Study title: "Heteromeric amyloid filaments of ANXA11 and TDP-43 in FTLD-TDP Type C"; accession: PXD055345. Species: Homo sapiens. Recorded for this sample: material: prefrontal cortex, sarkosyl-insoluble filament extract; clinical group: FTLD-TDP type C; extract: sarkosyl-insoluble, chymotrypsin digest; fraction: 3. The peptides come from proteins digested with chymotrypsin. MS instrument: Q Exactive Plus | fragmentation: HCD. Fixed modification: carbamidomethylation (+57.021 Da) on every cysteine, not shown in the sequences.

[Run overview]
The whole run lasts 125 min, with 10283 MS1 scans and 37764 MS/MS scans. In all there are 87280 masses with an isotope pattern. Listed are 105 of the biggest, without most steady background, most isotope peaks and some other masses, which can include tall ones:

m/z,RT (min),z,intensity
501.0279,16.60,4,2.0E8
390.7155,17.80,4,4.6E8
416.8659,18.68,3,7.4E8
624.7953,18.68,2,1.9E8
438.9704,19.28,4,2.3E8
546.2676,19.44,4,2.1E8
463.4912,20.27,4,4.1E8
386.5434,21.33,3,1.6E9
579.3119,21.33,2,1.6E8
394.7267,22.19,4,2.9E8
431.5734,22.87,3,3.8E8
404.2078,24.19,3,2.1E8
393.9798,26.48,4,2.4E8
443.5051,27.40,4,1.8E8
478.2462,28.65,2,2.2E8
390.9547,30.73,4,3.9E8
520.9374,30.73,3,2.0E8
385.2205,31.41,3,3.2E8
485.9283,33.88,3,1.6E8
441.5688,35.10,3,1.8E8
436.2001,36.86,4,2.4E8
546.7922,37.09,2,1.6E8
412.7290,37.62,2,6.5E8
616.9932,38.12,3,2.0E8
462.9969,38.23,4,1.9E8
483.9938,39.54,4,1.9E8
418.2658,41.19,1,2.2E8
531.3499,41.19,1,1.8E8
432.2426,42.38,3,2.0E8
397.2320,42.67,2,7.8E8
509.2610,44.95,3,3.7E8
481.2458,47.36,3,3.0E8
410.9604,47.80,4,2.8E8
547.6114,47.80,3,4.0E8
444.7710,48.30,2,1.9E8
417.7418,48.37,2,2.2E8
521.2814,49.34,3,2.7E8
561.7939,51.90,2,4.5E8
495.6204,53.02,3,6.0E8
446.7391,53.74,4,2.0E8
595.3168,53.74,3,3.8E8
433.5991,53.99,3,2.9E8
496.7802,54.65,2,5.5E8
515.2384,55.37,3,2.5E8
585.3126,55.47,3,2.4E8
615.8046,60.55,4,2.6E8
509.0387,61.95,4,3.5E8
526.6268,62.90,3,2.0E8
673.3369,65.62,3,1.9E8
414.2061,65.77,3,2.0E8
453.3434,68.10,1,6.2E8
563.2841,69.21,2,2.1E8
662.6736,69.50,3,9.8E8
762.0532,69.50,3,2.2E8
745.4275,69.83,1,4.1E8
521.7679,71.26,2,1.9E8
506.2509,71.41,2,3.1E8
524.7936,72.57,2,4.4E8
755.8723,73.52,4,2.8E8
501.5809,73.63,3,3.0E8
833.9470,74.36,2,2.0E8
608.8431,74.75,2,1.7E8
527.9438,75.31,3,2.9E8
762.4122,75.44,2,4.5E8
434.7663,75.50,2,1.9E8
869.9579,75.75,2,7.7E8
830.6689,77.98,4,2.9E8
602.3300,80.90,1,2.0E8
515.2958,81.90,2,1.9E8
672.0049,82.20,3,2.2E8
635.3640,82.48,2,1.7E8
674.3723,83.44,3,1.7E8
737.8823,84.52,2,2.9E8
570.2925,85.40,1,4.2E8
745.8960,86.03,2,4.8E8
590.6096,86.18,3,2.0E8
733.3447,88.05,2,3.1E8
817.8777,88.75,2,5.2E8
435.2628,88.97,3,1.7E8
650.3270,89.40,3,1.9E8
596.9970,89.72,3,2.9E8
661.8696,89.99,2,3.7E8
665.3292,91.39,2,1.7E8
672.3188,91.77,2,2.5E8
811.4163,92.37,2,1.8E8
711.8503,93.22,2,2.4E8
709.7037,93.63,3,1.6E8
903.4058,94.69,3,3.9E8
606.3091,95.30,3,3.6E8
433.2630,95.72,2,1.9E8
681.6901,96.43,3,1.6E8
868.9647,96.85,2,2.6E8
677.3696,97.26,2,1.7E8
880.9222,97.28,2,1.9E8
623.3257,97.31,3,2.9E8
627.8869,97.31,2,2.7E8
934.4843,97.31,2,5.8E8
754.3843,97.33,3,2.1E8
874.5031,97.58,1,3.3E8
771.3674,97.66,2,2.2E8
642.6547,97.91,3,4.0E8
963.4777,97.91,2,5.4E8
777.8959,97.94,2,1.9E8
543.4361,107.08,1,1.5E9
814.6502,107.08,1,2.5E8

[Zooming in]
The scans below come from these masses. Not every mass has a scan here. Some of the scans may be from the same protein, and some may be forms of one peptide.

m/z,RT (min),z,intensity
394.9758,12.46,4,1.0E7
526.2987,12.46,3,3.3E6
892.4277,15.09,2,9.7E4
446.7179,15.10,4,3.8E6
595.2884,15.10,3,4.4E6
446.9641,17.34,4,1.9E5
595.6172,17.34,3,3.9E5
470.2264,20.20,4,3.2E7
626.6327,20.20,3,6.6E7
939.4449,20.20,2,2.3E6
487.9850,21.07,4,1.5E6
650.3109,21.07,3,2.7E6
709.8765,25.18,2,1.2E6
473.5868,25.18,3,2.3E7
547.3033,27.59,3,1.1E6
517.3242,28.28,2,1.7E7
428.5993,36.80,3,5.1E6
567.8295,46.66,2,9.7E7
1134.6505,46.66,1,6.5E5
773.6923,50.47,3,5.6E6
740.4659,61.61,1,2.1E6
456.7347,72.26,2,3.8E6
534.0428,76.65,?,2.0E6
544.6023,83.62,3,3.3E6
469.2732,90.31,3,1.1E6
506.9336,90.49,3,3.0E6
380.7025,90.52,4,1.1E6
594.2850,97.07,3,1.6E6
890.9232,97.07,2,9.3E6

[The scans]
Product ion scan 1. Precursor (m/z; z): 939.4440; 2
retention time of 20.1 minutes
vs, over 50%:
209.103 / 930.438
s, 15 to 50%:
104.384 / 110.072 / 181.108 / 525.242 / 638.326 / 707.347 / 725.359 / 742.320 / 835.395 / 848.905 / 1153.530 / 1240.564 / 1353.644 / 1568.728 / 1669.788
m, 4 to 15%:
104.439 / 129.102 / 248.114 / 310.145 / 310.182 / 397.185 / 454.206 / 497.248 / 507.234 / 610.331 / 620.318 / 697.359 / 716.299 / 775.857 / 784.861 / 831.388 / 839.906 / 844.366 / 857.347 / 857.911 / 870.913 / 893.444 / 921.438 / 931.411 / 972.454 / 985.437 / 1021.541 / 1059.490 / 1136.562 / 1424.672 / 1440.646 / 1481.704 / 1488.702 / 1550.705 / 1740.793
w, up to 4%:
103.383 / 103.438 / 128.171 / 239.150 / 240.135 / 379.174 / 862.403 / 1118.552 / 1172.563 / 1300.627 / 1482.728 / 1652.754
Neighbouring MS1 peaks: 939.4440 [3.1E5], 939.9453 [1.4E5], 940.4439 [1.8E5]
Top candidate: HATSGALSPAKDCGSQKY 99%
From: Gap junction alpha-1 protein (GJA1, P17302)
Fragment matches: 110.072: imm(H), 181.108: a2, 209.103: b2, 379.174: b4-H2O, 397.185: b4, 454.206: b5, 497.248: a6, 507.234: b6-H2O, 525.242: b6, 610.331: a7, 620.318: b7-H2O, 638.326: b7, 697.359: a8, 707.347: b8-H2O, 725.359: b8, 742.320: y6, 775.857: b16-H2O++, 784.861: b16++, 835.395: y16++, 839.906: b17-H2O++, 848.905: b17++, 857.347: y7, 862.403: y17-NH3++, 870.913: y17++, 893.444: b10, 930.438: parent-H2O++, 985.437: y8, 1021.541: b11, 1118.552: b12-H2O, 1136.562: b12, 1153.530: y10, 1240.564: y11, 1424.672: y13, 1440.646: b15, 1481.704: y14, 1550.705: b16-H2O, 1568.728: b16, 1652.754: y16-NH3, 1669.788: y16

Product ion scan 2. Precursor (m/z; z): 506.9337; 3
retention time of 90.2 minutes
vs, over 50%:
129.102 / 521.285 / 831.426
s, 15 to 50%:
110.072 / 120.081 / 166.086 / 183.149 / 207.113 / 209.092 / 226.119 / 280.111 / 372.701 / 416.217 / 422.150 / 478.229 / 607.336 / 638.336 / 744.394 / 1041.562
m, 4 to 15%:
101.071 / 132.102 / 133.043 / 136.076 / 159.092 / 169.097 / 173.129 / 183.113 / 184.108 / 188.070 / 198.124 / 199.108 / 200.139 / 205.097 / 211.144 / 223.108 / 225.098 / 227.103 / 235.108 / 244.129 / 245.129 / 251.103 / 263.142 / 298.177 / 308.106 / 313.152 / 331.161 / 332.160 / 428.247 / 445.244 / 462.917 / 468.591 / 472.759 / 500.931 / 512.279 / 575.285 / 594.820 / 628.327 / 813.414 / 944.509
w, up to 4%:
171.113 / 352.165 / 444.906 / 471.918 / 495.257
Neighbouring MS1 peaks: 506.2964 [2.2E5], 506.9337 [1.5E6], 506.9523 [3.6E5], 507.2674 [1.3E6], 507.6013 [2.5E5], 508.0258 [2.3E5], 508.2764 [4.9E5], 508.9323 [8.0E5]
Top candidate: DKSFPISHVRFW 99%
From: Gap junction alpha-1 protein (GJA1, P17302)
Fragment matches: 110.072: imm(H), 120.081: imm(F), 159.092: imm(W), 166.086: b3++, 183.149: PI-CO internal, 205.097: y1, 207.113: SF-CO internal, 211.144: PI internal, 225.098: SH internal, 226.119: b2-H2O, 227.103: b2-NH3, 235.108: SF internal, 244.129: b2, 245.129: FP internal, 298.177: PIS internal, 313.152: b3-H2O, 331.161: b3, 332.160: SFP internal, 352.165: y2, 372.701: y5++, 416.217: y6++, 445.244: SFPI internal, 468.591: y11+++, 472.759: y7++, 478.229: b4, 500.931: parent-H2O+++, 512.279: y8-H2O++, 521.285: y8++, 575.285: b5, 594.820: y9++, 607.336: y4, 638.336: y10++, 744.394: y5, 813.414: y6-H2O, 831.426: y6, 944.509: y7, 1041.562: y8

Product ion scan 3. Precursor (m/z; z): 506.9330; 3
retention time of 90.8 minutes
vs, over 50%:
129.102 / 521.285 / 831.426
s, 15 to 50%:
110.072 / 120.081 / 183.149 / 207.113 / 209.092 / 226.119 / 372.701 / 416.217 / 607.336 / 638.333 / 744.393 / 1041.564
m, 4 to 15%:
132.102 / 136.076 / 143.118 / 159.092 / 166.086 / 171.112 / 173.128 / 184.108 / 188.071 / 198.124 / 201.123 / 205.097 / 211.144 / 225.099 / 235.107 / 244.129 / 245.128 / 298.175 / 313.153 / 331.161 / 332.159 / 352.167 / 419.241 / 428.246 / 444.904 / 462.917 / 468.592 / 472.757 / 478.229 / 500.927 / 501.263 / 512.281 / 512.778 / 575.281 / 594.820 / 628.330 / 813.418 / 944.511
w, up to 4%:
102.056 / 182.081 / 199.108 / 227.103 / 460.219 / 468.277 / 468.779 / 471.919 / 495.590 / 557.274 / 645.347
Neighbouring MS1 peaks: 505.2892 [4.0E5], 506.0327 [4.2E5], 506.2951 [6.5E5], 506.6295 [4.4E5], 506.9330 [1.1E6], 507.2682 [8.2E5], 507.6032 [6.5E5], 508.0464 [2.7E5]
The same precursor as scan 2. The peaks in common include scan 2's y6++, y7, y7++, y8, y8++, y9++, y10++ and y11+++.
Top candidate: DKSFPISHVRFW 99%
From: Gap junction alpha-1 protein (GJA1, P17302)
Fragment matches: 110.072: imm(H), 120.081: imm(F), 159.092: imm(W), 166.086: b3++, 173.128: IS-CO internal, 183.149: PI-CO internal, 201.123: IS internal, 205.097: y1, 207.113: SF-CO internal, 211.144: PI internal, 225.099: SH internal, 226.119: b2-H2O, 227.103: b2-NH3, 235.107: SF internal, 244.129: b2, 245.128: FP internal, 298.175: PIS internal, 313.153: b3-H2O, 331.161: b3, 332.159: SFP internal, 352.167: y2, 372.701: y5++, 416.217: y6++, 460.219: b4-H2O, 468.592: y11+++, 472.757: y7++, 478.229: b4, 500.927: parent-H2O+++, 501.263: parent-NH3+++, 512.281: y8-H2O++, 521.285: y8++, 557.274: b5-H2O, 575.281: b5, 594.820: y9++, 607.336: y4, 638.333: y10++, 744.393: y5, 813.418: y6-H2O, 831.426: y6, 944.511: y7, 1041.564: y8

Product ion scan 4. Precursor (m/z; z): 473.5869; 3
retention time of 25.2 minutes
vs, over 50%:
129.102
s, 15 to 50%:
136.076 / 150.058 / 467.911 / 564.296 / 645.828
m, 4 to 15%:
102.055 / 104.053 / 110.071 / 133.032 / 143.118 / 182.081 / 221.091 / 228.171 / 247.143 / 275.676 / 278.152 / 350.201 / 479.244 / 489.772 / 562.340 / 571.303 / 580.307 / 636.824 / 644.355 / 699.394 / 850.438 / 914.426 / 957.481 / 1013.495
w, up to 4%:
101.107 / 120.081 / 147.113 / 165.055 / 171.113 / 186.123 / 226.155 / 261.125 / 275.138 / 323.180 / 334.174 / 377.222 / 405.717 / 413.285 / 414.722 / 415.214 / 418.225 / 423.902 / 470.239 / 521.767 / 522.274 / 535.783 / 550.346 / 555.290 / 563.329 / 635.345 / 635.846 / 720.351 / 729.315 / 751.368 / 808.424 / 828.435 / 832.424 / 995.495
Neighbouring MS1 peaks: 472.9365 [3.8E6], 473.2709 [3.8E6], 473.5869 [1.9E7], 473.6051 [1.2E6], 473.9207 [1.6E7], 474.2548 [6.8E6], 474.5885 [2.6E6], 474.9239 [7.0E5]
Top candidate: KYGIEEHGKVKM 99%
From: Gap junction alpha-1 protein (GJA1, P17302)
Fragment matches: 101.107: a1, 102.055: imm(E), 104.053: imm(M), 110.071: imm(H), 136.076: imm(Y), 143.118: GI-CO internal, 150.058: y1, 171.113: GI internal, 186.123: GK internal, 221.091: YG internal, 228.171: KV internal, 261.125: y2-NH3, 275.138: b2-NH3, 278.152: y2, 323.180: HGK internal, 334.174: YGI internal, 350.201: y6++, 377.222: y3, 405.717: y7-H2O++, 413.285: GKVK internal, 414.722: y7++, 467.911: parent-NH3+++, 470.239: y8-H2O++, 479.244: y8++, 521.767: b9++, 535.783: y9++, 555.290: y10-H2O++, 562.340: y5, 564.296: y10++, 571.303: b10++, 635.345: b11++, 635.846: b11++ M+1, 636.824: y11-H2O++, 645.828: y11++, 699.394: y6, 720.351: b6, 828.435: y7, 914.426: b8, 957.481: y8

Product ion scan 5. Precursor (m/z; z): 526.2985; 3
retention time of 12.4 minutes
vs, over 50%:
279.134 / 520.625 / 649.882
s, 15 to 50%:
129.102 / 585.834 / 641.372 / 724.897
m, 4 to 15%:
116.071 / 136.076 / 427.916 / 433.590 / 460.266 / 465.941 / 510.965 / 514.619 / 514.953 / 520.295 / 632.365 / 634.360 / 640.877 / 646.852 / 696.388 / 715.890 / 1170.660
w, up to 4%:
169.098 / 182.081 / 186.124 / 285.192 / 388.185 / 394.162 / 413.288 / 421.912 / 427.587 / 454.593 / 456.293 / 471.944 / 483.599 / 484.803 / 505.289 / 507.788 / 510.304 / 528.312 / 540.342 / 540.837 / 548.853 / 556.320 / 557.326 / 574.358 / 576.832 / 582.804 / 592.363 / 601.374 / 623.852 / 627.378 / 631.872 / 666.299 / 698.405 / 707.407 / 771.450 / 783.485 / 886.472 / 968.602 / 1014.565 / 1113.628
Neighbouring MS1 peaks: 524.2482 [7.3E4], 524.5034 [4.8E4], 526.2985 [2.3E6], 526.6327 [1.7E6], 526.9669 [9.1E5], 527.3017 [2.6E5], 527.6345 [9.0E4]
Top candidate: KGVKDRVKGKSDPY 99%
From: Gap junction alpha-1 protein (GJA1, P17302)
Fragment matches: 136.076: imm(Y), 169.098: b2-NH3, 182.081: y1, 186.124: b2, 279.134: y2, 285.192: b3, 388.185: GKSD internal, 394.162: y3, 413.288: b4, 456.293: b8++, 483.599: y13+++, 484.803: b9++, 510.304: b5-H2O, 520.295: parent-H2O+++, 520.625: parent-NH3+++, 528.312: b5, 540.342: b10-NH3++, 548.853: b10++, 582.804: y10++, 592.363: b11++, 640.877: b12-H2O++, 641.372: b12-NH3++, 646.852: y11++, 649.882: b12++, 696.388: y12++, 698.405: b13++, 715.890: y13-H2O++, 724.897: y13++, 783.485: b7, 968.602: b9

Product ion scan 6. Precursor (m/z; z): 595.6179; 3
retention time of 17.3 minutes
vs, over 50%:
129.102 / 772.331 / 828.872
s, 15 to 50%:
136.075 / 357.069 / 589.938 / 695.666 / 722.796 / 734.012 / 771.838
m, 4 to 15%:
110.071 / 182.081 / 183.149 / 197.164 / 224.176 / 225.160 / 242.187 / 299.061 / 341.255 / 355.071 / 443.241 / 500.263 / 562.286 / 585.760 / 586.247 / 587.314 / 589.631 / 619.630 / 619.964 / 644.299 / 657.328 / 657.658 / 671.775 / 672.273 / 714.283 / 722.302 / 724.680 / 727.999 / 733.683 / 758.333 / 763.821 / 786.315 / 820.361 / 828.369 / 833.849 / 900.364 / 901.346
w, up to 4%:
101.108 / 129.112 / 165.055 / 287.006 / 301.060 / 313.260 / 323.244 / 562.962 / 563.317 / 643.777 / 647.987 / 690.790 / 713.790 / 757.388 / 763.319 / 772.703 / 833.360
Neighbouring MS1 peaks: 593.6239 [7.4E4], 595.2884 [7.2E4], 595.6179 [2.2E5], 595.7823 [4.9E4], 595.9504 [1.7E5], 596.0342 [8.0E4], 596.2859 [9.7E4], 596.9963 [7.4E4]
Top candidate: KLVTGDRN[Deamidated]NSSCRNY 85%; KLVTGDRNN[Deamidated]SSCRNY 15%
From: Gap junction alpha-1 protein (GJA1, P17302)
Fragment matches, taking the likeliest candidate: 101.108: a1, 129.112: imm(R), 136.075: imm(Y), 182.081: y1, 224.176: b2-H2O, 225.160: b2-NH3, 242.187: b2, 313.260: a3, 323.244: b3-H2O, 341.255: b3, 443.241: b8++, 500.263: b9++, 586.247: y9++, 589.938: parent-NH3+++, 672.273: y11++, 713.790: y12-H2O++, 714.283: y12-NH3++, 722.796: y12++, 763.319: y13-H2O++, 763.821: y13-NH3++, 772.331: y13++, 786.315: y6, 820.361: y14-NH3++, 828.872: y14++, 900.364: y7

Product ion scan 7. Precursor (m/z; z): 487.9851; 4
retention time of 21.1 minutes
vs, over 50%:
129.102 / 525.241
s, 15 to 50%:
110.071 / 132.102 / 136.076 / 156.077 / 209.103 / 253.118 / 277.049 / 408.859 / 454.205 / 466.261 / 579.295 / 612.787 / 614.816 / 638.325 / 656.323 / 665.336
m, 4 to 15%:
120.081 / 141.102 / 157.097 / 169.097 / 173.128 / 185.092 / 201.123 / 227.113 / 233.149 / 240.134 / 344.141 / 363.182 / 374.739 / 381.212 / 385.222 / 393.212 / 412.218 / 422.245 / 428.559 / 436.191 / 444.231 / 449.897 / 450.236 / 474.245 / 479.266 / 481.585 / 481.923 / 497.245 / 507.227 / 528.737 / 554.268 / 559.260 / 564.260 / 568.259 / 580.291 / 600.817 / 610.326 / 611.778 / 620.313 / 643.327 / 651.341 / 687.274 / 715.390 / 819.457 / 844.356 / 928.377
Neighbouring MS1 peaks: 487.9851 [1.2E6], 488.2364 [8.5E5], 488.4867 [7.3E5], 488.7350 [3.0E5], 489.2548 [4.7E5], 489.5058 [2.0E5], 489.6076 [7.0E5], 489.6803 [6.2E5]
Compared with scan 1, this peptide measures about 71.04 Da heavier. The peaks in common include scan 1's b2, b5, b6 and b7. Moved by the same mass: scan 1's y7 to 928.377 (y8 here).
Top candidate: HATSGALSPAKDCGSQKYA 99%
From: Gap junction alpha-1 protein (GJA1, P17302)
Fragment matches: 110.071: imm(H), 136.076: imm(Y), 209.103: b2, 253.118: y2, 363.182: b8++, 381.212: y3, 408.859: y11+++, 412.218: PAKD internal, 436.191: b5-H2O, 454.205: b5, 497.245: a6, 507.227: b6-H2O, 525.241: b6, 528.737: y9++, 564.260: y10++, 610.326: a7, 612.787: y11++, 620.313: b7-H2O, 638.325: b7, 928.377: y8

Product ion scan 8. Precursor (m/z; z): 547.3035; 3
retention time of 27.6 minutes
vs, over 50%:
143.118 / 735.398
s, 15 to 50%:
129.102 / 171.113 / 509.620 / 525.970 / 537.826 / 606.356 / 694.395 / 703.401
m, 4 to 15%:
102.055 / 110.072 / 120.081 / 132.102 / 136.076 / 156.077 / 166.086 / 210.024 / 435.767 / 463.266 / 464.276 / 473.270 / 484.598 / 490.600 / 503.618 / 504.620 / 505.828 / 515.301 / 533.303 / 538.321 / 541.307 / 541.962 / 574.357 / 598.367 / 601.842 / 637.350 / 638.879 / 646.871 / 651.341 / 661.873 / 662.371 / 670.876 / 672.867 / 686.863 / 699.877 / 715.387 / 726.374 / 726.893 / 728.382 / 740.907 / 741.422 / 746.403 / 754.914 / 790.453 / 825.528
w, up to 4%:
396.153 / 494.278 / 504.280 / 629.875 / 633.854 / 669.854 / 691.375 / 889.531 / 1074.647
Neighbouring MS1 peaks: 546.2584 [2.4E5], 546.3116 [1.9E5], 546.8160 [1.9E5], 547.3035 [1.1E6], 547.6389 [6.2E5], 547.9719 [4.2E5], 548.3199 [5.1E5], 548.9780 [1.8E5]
Top candidate: GIEEHGKVKM[Oxidation]RGGLL 99%
From: Gap junction alpha-1 protein (GJA1, P17302)
Fragment matches: 102.055: imm(E), 110.072: imm(H), 132.102: y1, 143.118: a2, 171.113: b2, 396.153: EEH internal, 490.600: y13+++, 505.828: y10-CH4SO++, 525.970: parent-CH4SO+++, 537.826: y10++, 541.307: parent-H2O+++, 574.357: y11-CH4SO++, 598.367: y6-CH4SO, 606.356: y11++, 638.879: y12-CH4SO++, 661.873: y12-H2O++, 662.371: y6, 669.854: b12++, 670.876: y12++, 703.401: y13-CH4SO++, 726.893: y13-NH3++, 735.398: y13++, 754.914: b14++, 790.453: y7, 825.528: y8-CH4SO, 889.531: y8, 1074.647: y10

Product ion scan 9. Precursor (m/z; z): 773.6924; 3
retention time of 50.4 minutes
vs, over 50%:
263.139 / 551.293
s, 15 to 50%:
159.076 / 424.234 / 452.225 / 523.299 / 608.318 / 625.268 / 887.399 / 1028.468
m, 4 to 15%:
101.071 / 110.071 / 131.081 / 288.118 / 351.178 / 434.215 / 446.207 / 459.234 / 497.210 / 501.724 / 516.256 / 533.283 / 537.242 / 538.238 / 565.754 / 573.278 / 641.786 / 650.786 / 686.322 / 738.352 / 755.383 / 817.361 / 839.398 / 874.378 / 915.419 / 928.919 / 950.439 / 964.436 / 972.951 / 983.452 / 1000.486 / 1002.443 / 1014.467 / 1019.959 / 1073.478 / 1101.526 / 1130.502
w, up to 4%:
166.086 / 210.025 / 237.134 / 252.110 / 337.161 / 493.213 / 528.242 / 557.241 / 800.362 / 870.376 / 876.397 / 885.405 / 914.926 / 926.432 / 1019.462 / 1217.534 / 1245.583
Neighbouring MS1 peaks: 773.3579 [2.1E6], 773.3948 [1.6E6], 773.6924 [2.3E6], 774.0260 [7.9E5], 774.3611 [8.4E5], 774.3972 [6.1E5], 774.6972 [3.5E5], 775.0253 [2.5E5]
Top candidate: SAEQNRMGQAGSTISNSHAQPF via the M+1 peak 99%
From: Gap junction alpha-1 protein (GJA1, P17302)
Fragment matches: 101.071: imm(Q), 110.071: imm(H), 131.081: a2, 159.076: b2, 166.086: y1, 263.139: y2, 288.118: b3, 337.161: HAQ internal, 434.215: HAQP internal, 493.213: b9-NH3++, 501.724: b9++, 528.242: b10-H2O++, 537.242: b10++, 557.241: b11-NH3++, 565.754: b11++, 650.786: b13-H2O++, 686.322: b6, 800.362: y7, 817.361: b7, 870.376: y8-NH3, 874.378: b8, 887.399: y8, 928.919: b18++, 964.436: b19++, 983.452: y9-NH3, 1000.486: y9, 1002.443: b9, 1019.462: b20-H2O++, 1019.959: b20-NH3++, 1028.468: b20++, 1073.478: b10, 1101.526: y10, 1130.502: b11, 1217.534: b12, 1245.583: y12

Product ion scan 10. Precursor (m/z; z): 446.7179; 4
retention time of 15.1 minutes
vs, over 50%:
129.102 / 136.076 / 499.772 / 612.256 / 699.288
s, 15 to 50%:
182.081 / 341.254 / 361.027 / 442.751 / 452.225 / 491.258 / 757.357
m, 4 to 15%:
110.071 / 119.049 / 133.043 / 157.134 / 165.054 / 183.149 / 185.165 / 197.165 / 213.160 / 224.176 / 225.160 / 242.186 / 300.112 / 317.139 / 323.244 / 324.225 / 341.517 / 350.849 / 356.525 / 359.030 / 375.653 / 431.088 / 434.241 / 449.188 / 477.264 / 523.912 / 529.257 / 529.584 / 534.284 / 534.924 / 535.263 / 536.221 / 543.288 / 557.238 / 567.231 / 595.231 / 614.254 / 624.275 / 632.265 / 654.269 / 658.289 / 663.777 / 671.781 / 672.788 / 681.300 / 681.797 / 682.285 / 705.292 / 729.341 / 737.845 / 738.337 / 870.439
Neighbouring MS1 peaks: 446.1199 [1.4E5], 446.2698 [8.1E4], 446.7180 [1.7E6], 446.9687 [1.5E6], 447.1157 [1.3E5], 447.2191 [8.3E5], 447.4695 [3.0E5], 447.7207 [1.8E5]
Compared with scan 6, the neutral mass is about 0.99 Da lighter. The peaks in common include that scan's b2, b3 and y1. Shifted by that mass, divided by the ion's charge: scan 6's b8++ to 442.751, b9++ to 499.772, y11++ to 671.781.
Top candidate: KLVTGDRNNSSCRNY 99%
From: Gap junction alpha-1 protein (GJA1, P17302)
Fragment matches: 133.043: imm(C(cam)), 136.076: imm(Y), 182.081: y1, 185.165: LV-CO internal, 213.160: LV internal, 224.176: b2-H2O, 225.160: b2-NH3, 242.186: b2, 317.139: CR internal, 323.244: b3-H2O, 324.225: b3-NH3, 341.254: b3, 434.241: b8-NH3++, 442.751: b8++, 452.225: y3, 491.258: b9-NH3++, 499.772: b9++, 534.284: b10-H2O++, 543.288: b10++, 595.231: y4-NH3, 612.256: y4, 671.781: y11++, 699.288: y5

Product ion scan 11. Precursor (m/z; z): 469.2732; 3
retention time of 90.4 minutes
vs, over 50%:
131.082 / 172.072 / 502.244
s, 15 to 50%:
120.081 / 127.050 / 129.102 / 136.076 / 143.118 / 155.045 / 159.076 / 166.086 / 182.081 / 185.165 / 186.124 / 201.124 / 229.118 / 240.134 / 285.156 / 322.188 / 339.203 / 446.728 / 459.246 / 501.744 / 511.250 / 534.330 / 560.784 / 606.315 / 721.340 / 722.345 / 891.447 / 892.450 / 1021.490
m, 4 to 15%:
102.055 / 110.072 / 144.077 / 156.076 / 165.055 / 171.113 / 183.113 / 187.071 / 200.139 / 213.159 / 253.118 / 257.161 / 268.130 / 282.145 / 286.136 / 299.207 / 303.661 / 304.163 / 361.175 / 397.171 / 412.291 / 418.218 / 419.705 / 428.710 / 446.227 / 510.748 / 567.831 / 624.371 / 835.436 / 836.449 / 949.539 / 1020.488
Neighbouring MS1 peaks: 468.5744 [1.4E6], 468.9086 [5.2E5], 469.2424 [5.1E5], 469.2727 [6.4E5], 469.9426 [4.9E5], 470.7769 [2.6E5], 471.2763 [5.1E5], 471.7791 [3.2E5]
Top candidate: SALGKLLDKVQAY 90%
From: Gap junction alpha-1 protein (GJA1, P17302)
Fragment matches: 131.082: a2, 136.076: imm(Y), 159.076: b2, 182.081: y1, 253.118: y2, 567.831: y10++, 624.371: y11++, 836.449: y7, 949.539: y8
Looks chimeric with: GNLVEGLDFHRF, 3+, precursor 468.57. Ions: 166.086: y1, 172.072: b2, 285.156: b3, 322.188: y2, 459.246: y3, 606.315: y4, 721.340: y5, 891.447: y7, 1020.488: y8

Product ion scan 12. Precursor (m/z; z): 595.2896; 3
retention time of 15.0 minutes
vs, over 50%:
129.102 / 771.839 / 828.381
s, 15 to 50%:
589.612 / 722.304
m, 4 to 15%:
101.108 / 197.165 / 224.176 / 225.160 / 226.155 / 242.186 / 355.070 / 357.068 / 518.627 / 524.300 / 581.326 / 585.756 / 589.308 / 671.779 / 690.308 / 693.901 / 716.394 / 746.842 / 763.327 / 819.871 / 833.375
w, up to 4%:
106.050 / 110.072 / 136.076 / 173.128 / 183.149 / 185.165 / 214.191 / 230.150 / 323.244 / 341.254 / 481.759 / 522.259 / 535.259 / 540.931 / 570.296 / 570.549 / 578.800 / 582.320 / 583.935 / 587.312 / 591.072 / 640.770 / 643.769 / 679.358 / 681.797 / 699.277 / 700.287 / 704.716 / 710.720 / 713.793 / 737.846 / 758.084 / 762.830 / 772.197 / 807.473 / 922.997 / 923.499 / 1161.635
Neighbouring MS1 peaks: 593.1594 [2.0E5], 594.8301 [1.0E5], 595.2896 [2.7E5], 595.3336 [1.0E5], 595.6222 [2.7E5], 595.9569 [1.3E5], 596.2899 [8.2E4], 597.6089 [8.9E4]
Same neutral mass as scan 10, at another charge and at about the same time. Shared peaks include that scan's b2, b3 and y11++.
Top candidate: KLVTGDRNNSSCRNY 90%
From: Gap junction alpha-1 protein (GJA1, P17302)
Fragment matches: 101.108: a1, 136.076: imm(Y), 214.191: a2, 224.176: b2-H2O, 225.160: b2-NH3, 242.186: b2, 323.244: b3-H2O, 341.254: b3, 585.756: y9++, 589.612: parent-NH3+++, 671.779: y11++, 713.793: y12-NH3++, 722.304: y12++, 762.830: y13-H2O++, 763.327: y13-NH3++, 771.839: y13++, 819.871: y14-NH3++, 828.381: y14++

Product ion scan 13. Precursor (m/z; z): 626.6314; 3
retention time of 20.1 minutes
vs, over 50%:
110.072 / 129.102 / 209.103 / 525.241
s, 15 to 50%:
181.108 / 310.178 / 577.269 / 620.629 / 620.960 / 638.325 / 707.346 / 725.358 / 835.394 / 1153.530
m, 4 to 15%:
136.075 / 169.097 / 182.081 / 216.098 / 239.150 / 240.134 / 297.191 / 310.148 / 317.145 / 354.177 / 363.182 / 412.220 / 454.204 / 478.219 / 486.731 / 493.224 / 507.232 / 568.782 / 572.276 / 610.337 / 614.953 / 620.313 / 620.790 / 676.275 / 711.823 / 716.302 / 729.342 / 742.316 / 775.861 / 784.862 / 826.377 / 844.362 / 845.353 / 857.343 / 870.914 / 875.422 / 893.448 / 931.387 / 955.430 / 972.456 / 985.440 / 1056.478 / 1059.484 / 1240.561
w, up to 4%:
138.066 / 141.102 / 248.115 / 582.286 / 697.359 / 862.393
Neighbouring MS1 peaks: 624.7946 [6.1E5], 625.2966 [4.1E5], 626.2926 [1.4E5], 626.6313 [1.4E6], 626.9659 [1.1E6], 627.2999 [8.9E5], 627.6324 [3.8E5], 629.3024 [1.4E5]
Same neutral mass as scan 1, in a different charge state and at about the same time. Shared peaks include that scan's b16++, y6, y7, y8, y10, y11, y16++ and y17++.
Top candidate: HATSGALSPAKDCGSQKY 99%
From: Gap junction alpha-1 protein (GJA1, P17302)
Fragment matches: 110.072: imm(H), 136.075: imm(Y), 141.102: PA-CO internal, 169.097: PA internal, 181.108: a2, 182.081: y1, 209.103: b2, 216.098: SQ internal, 297.191: PAK internal, 310.148: b3, 310.178: y2, 317.145: ATSG internal, 354.177: b8-H2O++, 363.182: b8++, 412.220: PAKD internal, 454.204: b5, 493.224: y8++, 507.232: b6-H2O, 525.241: b6, 568.782: b12++, 577.269: y10++, 582.286: y5, 620.313: b7-H2O, 620.629: parent-H2O+++, 620.790: y11++, 620.960: parent-NH3+++, 638.325: b7, 697.359: a8, 707.346: b8-H2O, 711.823: b15-H2O++, 725.358: b8, 742.316: y6, 775.861: b16-H2O++, 784.862: b16++, 835.394: y16++, 857.343: y7, 862.393: y17-NH3++, 870.914: y17++, 893.448: b10, 985.440: y8, 1056.478: y9, 1153.530: y10, 1240.561: y11

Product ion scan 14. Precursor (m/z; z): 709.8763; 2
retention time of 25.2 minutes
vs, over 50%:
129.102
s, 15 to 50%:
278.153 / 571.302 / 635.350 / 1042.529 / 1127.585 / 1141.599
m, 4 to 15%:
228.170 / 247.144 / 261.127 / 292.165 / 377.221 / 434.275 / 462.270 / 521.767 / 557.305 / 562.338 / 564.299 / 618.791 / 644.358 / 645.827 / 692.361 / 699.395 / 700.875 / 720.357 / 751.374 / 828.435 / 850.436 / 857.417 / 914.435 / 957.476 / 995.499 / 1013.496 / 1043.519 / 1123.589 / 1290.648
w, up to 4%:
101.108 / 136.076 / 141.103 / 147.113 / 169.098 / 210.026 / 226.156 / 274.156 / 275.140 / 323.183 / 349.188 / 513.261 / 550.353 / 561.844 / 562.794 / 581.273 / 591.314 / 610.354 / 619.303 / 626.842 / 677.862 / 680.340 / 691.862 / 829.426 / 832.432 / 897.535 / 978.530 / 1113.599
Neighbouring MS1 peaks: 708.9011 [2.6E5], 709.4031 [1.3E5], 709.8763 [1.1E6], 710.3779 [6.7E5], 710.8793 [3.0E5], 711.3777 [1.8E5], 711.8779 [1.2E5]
The same neutral mass as scan 4, at another charge and at about the same time. Recurring here: scan 4's y2, y3, y5, y6, y7, y8, y10++ and y11++.
Top candidate: KYGIEEHGKVKM 99%
From: Gap junction alpha-1 protein (GJA1, P17302)
Fragment matches: 101.108: a1, 136.076: imm(Y), 228.170: KV internal, 261.127: y2-NH3, 274.156: b2-H2O, 275.140: b2-NH3, 278.153: y2, 292.165: b2, 323.183: HGK internal, 349.188: b3, 377.221: y3, 434.275: a4, 462.270: b4, 521.767: b9++, 562.338: y5, 562.794: b10-NH3++, 564.299: y10++, 571.302: b10++, 591.314: b5, 626.842: b11-NH3++, 635.350: b11++, 645.827: y11++, 692.361: a6, 699.395: y6, 700.875: parent-H2O++, 720.357: b6, 828.435: y7, 857.417: b7, 914.435: b8, 957.476: y8, 1042.529: b9, 1113.599: a10, 1123.589: b10-H2O, 1127.585: y10, 1141.599: b10, 1290.648: y11

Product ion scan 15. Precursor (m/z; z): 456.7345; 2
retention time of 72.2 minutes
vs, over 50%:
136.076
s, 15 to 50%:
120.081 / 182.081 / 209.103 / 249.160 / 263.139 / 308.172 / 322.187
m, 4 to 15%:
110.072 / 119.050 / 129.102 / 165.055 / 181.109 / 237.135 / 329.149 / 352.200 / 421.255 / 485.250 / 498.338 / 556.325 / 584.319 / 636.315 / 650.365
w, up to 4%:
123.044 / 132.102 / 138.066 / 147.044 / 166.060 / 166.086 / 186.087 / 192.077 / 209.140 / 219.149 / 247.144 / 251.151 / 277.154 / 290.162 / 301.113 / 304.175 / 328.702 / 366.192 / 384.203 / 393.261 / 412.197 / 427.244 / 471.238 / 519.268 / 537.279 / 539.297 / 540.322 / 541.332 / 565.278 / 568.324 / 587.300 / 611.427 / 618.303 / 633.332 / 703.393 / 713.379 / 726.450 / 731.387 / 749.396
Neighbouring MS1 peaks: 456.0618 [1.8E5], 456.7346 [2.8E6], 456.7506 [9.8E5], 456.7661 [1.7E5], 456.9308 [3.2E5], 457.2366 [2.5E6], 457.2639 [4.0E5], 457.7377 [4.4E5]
Top candidate: YLAHVFY 99%
From: Gap junction alpha-1 protein (GJA1, P17302)
Fragment matches: 110.072: imm(H), 120.081: imm(F), 136.076: imm(Y), 181.109: AH-CO internal, 182.081: y1, 209.103: AH internal, 209.140: HV-CO internal, 219.149: VF-CO internal, 237.135: HV internal, 247.144: VF internal, 249.160: a2, 277.154: b2, 308.172: AHV internal, 322.187: LAH internal, 329.149: y2, 384.203: HVF internal, 421.255: LAHV internal, 485.250: b4, 556.325: a5, 565.278: y4, 584.319: b5, 636.315: y5, 703.393: a6, 713.379: b6-H2O, 731.387: b6, 749.396: y6

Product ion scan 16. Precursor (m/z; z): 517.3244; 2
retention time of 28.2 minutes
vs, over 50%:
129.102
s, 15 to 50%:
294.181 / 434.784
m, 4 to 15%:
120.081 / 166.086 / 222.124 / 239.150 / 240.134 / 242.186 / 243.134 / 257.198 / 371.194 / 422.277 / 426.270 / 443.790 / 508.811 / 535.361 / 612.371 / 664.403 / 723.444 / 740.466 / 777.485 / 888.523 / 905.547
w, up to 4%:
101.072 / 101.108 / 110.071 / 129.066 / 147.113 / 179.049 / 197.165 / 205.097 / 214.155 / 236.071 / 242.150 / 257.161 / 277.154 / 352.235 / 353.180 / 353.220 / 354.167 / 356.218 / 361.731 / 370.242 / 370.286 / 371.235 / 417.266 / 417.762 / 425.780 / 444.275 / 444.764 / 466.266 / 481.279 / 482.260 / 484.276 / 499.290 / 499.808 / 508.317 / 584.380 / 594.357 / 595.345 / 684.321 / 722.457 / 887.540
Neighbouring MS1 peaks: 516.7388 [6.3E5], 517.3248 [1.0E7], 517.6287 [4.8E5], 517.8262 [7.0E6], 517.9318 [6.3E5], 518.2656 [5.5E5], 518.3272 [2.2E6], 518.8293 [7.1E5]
Top candidate: KQIEIKKF 99%
From: Gap junction alpha-1 protein (GJA1, P17302)
Fragment matches: 101.072: imm(Q), 101.108: a1, 120.081: imm(F), 166.086: y1, 214.155: QI-CO internal, 239.150: b2-H2O, 240.134: b2-NH3, 242.150: QI internal, 242.186: IK internal, 243.134: IE internal, 257.161: b2, 257.198: KK internal, 277.154: y2-NH3, 294.181: y2, 352.235: b3-H2O, 353.180: QIE-H2O internal, 353.220: b3-NH3, 356.218: IEI internal, 361.731: b6-H2O++, 370.242: b3, 371.194: QIE internal, 422.277: y3, 425.780: b7-H2O++, 426.270: b7-NH3++, 434.784: b7++, 444.275: y7-H2O++, 444.764: y7-NH3++, 481.279: b4-H2O, 482.260: b4-NH3, 484.276: QIEI internal, 499.290: b4, 508.317: parent-H2O++, 508.811: parent-NH3++, 535.361: y4, 584.380: a5, 594.357: b5-H2O, 595.345: b5-NH3, 612.371: b5, 664.403: y5, 722.457: b6-H2O, 723.444: b6-NH3, 740.466: b6, 777.485: y6, 887.540: y7-H2O, 888.523: y7-NH3, 905.547: y7

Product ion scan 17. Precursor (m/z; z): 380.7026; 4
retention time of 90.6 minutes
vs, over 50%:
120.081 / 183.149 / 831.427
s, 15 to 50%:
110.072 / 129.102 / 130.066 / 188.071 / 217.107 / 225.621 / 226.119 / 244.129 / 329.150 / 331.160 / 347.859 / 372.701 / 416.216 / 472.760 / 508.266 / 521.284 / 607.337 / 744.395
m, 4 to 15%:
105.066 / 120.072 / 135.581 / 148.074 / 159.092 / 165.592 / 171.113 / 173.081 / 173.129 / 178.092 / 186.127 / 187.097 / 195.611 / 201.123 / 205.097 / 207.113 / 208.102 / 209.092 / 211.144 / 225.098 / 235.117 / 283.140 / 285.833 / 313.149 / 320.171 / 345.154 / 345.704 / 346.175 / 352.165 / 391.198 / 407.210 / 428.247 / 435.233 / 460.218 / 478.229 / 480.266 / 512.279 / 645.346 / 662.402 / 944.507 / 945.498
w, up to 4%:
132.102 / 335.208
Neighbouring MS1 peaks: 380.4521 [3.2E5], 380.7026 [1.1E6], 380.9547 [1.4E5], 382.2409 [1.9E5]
Top candidate: DKSFPISHVRFW via the M+1 peak 98%
From: Gap junction alpha-1 protein (GJA1, P17302)
Fragment matches: 110.072: imm(H), 120.081: imm(F), 159.092: imm(W), 173.129: IS-CO internal, 183.149: PI-CO internal, 201.123: IS internal, 205.097: y1, 211.144: PI internal, 225.098: SH internal, 226.119: b2-H2O, 244.129: b2, 313.149: b3-H2O, 331.160: b3, 347.859: y8+++, 352.165: y2, 372.701: y5++, 407.210: y6-H2O++, 416.216: y6++, 435.233: PISH internal, 460.218: b4-H2O, 472.760: y7++, 478.229: b4, 480.266: SHVR internal, 508.266: y3, 512.279: y8-H2O++, 521.284: y8++, 607.337: y4, 744.395: y5, 831.427: y6, 944.507: y7

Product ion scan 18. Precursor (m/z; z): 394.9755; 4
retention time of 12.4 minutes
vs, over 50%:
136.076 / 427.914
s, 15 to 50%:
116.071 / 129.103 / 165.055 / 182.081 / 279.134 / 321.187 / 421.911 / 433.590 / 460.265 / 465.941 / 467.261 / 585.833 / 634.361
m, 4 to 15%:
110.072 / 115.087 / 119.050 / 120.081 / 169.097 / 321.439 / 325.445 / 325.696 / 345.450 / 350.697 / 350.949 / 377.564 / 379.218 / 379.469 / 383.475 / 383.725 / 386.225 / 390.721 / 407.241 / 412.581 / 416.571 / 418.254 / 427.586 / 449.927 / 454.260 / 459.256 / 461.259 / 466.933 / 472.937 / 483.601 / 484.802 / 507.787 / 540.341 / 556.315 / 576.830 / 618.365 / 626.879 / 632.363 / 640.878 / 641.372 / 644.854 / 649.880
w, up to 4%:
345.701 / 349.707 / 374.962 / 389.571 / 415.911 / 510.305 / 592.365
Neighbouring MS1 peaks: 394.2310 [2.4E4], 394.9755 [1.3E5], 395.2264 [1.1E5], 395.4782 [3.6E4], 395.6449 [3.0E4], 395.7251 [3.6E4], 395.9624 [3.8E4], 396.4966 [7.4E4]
Same neutral mass as scan 5, at another charge and at about the same time. The peaks in common include scan 5's b9++, b11++, b12++, y1, y2 and y13+++.
Top candidate: KGVKDRVKGKSDPY 90%
From: Gap junction alpha-1 protein (GJA1, P17302)
Fragment matches: 136.076: imm(Y), 169.097: b2-NH3, 182.081: y1, 279.134: y2, 390.721: parent-NH3++++, 433.590: b12+++, 465.941: b13+++, 483.601: y13+++, 484.802: b9++, 510.305: b5-H2O, 540.341: b10-NH3++, 592.365: b11++, 640.878: b12-H2O++, 641.372: b12-NH3++, 649.880: b12++

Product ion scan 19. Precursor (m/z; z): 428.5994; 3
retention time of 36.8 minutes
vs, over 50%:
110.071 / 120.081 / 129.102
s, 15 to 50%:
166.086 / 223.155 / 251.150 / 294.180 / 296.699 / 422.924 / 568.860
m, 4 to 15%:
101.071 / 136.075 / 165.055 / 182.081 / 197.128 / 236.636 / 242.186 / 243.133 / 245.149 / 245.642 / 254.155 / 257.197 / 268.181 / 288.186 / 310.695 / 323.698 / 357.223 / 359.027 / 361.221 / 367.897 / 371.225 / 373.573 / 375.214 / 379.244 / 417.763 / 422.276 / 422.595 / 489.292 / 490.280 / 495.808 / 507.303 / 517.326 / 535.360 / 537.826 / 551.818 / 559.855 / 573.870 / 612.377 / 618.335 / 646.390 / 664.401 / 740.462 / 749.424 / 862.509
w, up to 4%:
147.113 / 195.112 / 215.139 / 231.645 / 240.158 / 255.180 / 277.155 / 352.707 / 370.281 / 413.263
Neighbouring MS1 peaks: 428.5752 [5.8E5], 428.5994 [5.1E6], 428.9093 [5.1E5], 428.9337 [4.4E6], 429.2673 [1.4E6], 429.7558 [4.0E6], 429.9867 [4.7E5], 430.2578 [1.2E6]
Against scan 16, the neutral mass is about 250.14 Da heavier. Recurring here: that scan's y1, y2, y3, y4 and y5. Moved by the same mass, divided by the ion's charge: that scan's b2 to 507.303 (b4 here), b4 to 749.424 (b6 here), b5 to 862.509 (b7 here), b7++ to 559.855 (b9++ here).
Top candidate: HLKQIEIKKF 99%
From: Gap junction alpha-1 protein (GJA1, P17302)
Fragment matches: 101.071: imm(Q), 110.071: imm(H), 120.081: imm(F), 166.086: y1, 215.139: IE-CO internal, 223.155: a2, 242.186: LK internal, 243.133: IE internal, 245.149: b4-H2O++, 245.642: b4-NH3++, 251.150: b2, 254.155: b4++, 257.197: KK internal, 268.181: y4++, 277.155: y2-NH3, 294.180: y2, 310.695: b5++, 323.698: y5-H2O++, 370.281: IKK internal, 371.225: EIK internal, 375.214: b6++, 379.244: b3, 422.276: y3, 422.595: parent-H2O+++, 422.924: parent-NH3+++, 489.292: b4-H2O, 490.280: b4-NH3, 495.808: b8++, 507.303: b4, 517.326: y8++, 535.360: y4, 559.855: b9++, 573.870: y9++, 646.390: y5-H2O, 664.401: y5, 749.424: b6, 862.509: b7

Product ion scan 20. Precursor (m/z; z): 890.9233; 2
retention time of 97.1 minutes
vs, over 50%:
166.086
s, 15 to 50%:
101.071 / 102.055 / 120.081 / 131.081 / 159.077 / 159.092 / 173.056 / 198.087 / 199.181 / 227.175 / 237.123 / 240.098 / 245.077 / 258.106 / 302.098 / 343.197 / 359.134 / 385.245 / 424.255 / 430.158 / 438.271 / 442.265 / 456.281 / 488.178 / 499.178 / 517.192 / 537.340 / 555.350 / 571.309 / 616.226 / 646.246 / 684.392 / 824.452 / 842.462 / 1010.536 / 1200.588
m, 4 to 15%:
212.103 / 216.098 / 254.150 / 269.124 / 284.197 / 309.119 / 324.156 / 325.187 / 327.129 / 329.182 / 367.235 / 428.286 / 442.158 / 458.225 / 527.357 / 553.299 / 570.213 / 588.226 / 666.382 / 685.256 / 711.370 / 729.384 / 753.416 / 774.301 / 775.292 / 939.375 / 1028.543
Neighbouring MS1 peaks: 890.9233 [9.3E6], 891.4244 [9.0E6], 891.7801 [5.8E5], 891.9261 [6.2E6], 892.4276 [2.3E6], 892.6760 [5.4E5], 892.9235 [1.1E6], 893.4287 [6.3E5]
Top candidate: LLGTAVESAWGDEQSAF 99%
From: Gap junction alpha-1 protein (GJA1, P17302)
Fragment matches: 101.071: imm(Q), 102.055: imm(E), 120.081: imm(F), 131.081: GT-CO internal, 159.077: GT internal, 159.092: imm(W), 166.086: y1, 173.056: GD internal, 198.087: QS-H2O internal, 199.181: a2, 216.098: QS internal, 227.175: b2, 237.123: y2, 240.098: EQ-H2O internal, 245.077: DE internal, 258.106: EQ internal, 284.197: b3, 302.098: GDE internal, 324.156: y3, 329.182: GTAV internal, 343.197: LGTA internal, 359.134: WGD internal, 367.235: b4-H2O, 385.245: b4, 428.286: a5, 430.158: GDEQ internal, 438.271: b5-H2O, 456.281: b5, 488.178: WGDE internal, 527.357: a6, 537.340: b6-H2O, 555.350: b6, 666.382: b7-H2O, 684.392: b7, 753.416: b8-H2O, 824.452: b9-H2O, 842.462: b9, 1010.536: b10-H2O, 1028.543: b10, 1200.588: b12

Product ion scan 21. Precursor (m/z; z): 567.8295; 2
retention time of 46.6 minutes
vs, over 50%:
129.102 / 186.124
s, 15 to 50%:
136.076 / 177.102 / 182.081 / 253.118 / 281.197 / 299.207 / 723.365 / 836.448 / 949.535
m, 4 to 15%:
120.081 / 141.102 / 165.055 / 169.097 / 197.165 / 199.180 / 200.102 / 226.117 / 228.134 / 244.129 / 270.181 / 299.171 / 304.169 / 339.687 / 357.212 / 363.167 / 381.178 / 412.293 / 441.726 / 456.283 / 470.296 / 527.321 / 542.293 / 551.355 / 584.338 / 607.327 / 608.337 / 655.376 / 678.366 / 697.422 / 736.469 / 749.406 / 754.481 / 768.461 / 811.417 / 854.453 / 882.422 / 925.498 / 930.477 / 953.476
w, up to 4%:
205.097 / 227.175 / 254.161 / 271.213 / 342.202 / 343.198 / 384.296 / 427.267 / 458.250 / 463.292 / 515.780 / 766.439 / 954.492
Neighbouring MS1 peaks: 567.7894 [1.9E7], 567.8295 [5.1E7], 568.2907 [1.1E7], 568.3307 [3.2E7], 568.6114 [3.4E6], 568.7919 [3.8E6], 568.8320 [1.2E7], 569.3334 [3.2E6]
Against scan 11, the neutral mass is about 271.15 Da lighter. Shared peaks include scan 11's y1, y2, y7 and y8.
Top candidate: GKLLDKVQAY 99%
From: Gap junction alpha-1 protein (GJA1, P17302)
Fragment matches: 136.076: imm(Y), 169.097: b2-NH3, 182.081: y1, 186.124: b2, 199.180: LL-CO internal, 200.102: QA internal, 227.175: LL internal, 228.134: VQ internal, 244.129: DK internal, 253.118: y2, 271.213: a3, 281.197: b3-H2O, 299.171: VQA internal, 299.207: b3, 342.202: LLD internal, 343.198: DKV internal, 357.212: LDK internal, 363.167: y3-H2O, 381.178: y3, 384.296: a4, 412.293: b4, 427.267: KVQA internal, 456.283: LDKV internal, 470.296: KLLD internal, 527.321: b5, 608.337: y5, 723.365: y6, 736.469: b7-H2O, 754.481: b7, 836.448: y7, 949.535: y8

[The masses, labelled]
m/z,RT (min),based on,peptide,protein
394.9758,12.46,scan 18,KGVKDRVKGKSDPY,GJA1
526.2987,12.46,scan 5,KGVKDRVKGKSDPY,GJA1
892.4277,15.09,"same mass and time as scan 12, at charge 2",KLVTGDRNNSSCRNY,GJA1
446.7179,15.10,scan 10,KLVTGDRNNSSCRNY,GJA1
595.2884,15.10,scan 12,KLVTGDRNNSSCRNY,GJA1
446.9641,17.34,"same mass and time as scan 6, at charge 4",KLVTGDRN[Deamidated]NSSCRNY (site uncertain),GJA1
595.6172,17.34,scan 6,KLVTGDRN[Deamidated]NSSCRNY (site uncertain),GJA1
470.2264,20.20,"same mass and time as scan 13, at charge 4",HATSGALSPAKDCGSQKY,GJA1
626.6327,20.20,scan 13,HATSGALSPAKDCGSQKY,GJA1
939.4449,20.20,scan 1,HATSGALSPAKDCGSQKY,GJA1
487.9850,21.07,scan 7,HATSGALSPAKDCGSQKYA,GJA1
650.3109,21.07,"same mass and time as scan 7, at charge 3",HATSGALSPAKDCGSQKYA,GJA1
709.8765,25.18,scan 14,KYGIEEHGKVKM,GJA1
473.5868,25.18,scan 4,KYGIEEHGKVKM,GJA1
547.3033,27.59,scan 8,GIEEHGKVKM[Oxidation]RGGLL,GJA1
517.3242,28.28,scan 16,KQIEIKKF,GJA1
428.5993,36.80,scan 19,HLKQIEIKKF,GJA1
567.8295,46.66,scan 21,GKLLDKVQAY,GJA1
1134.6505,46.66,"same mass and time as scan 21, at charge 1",GKLLDKVQAY,GJA1
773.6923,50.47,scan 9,SAEQNRMGQAGSTISNSHAQPF via the M+1 peak,GJA1
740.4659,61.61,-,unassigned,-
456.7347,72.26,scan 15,YLAHVFY,GJA1
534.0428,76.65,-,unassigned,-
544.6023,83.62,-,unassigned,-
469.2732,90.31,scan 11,SALGKLLDKVQAY,GJA1
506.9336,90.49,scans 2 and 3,DKSFPISHVRFW,GJA1
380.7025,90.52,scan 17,DKSFPISHVRFW via the M+1 peak,GJA1
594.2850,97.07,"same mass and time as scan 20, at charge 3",LLGTAVESAWGDEQSAF,GJA1
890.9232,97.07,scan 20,LLGTAVESAWGDEQSAF,GJA1

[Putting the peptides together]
- Scans 1, 2, 3, 4, 5, 6, 7, 8, 9, 10, 11, 12, 13, 14, 15, 16, 17, 18, 19, 20 and 21: 14 peptides of Gap junction alpha-1 protein (GJA1, P17302). These scans cover residues 5-17, 36-52, 67-78, 92-98, 126-152, 234-266, 287-301 and 314-335 of its 382 residues.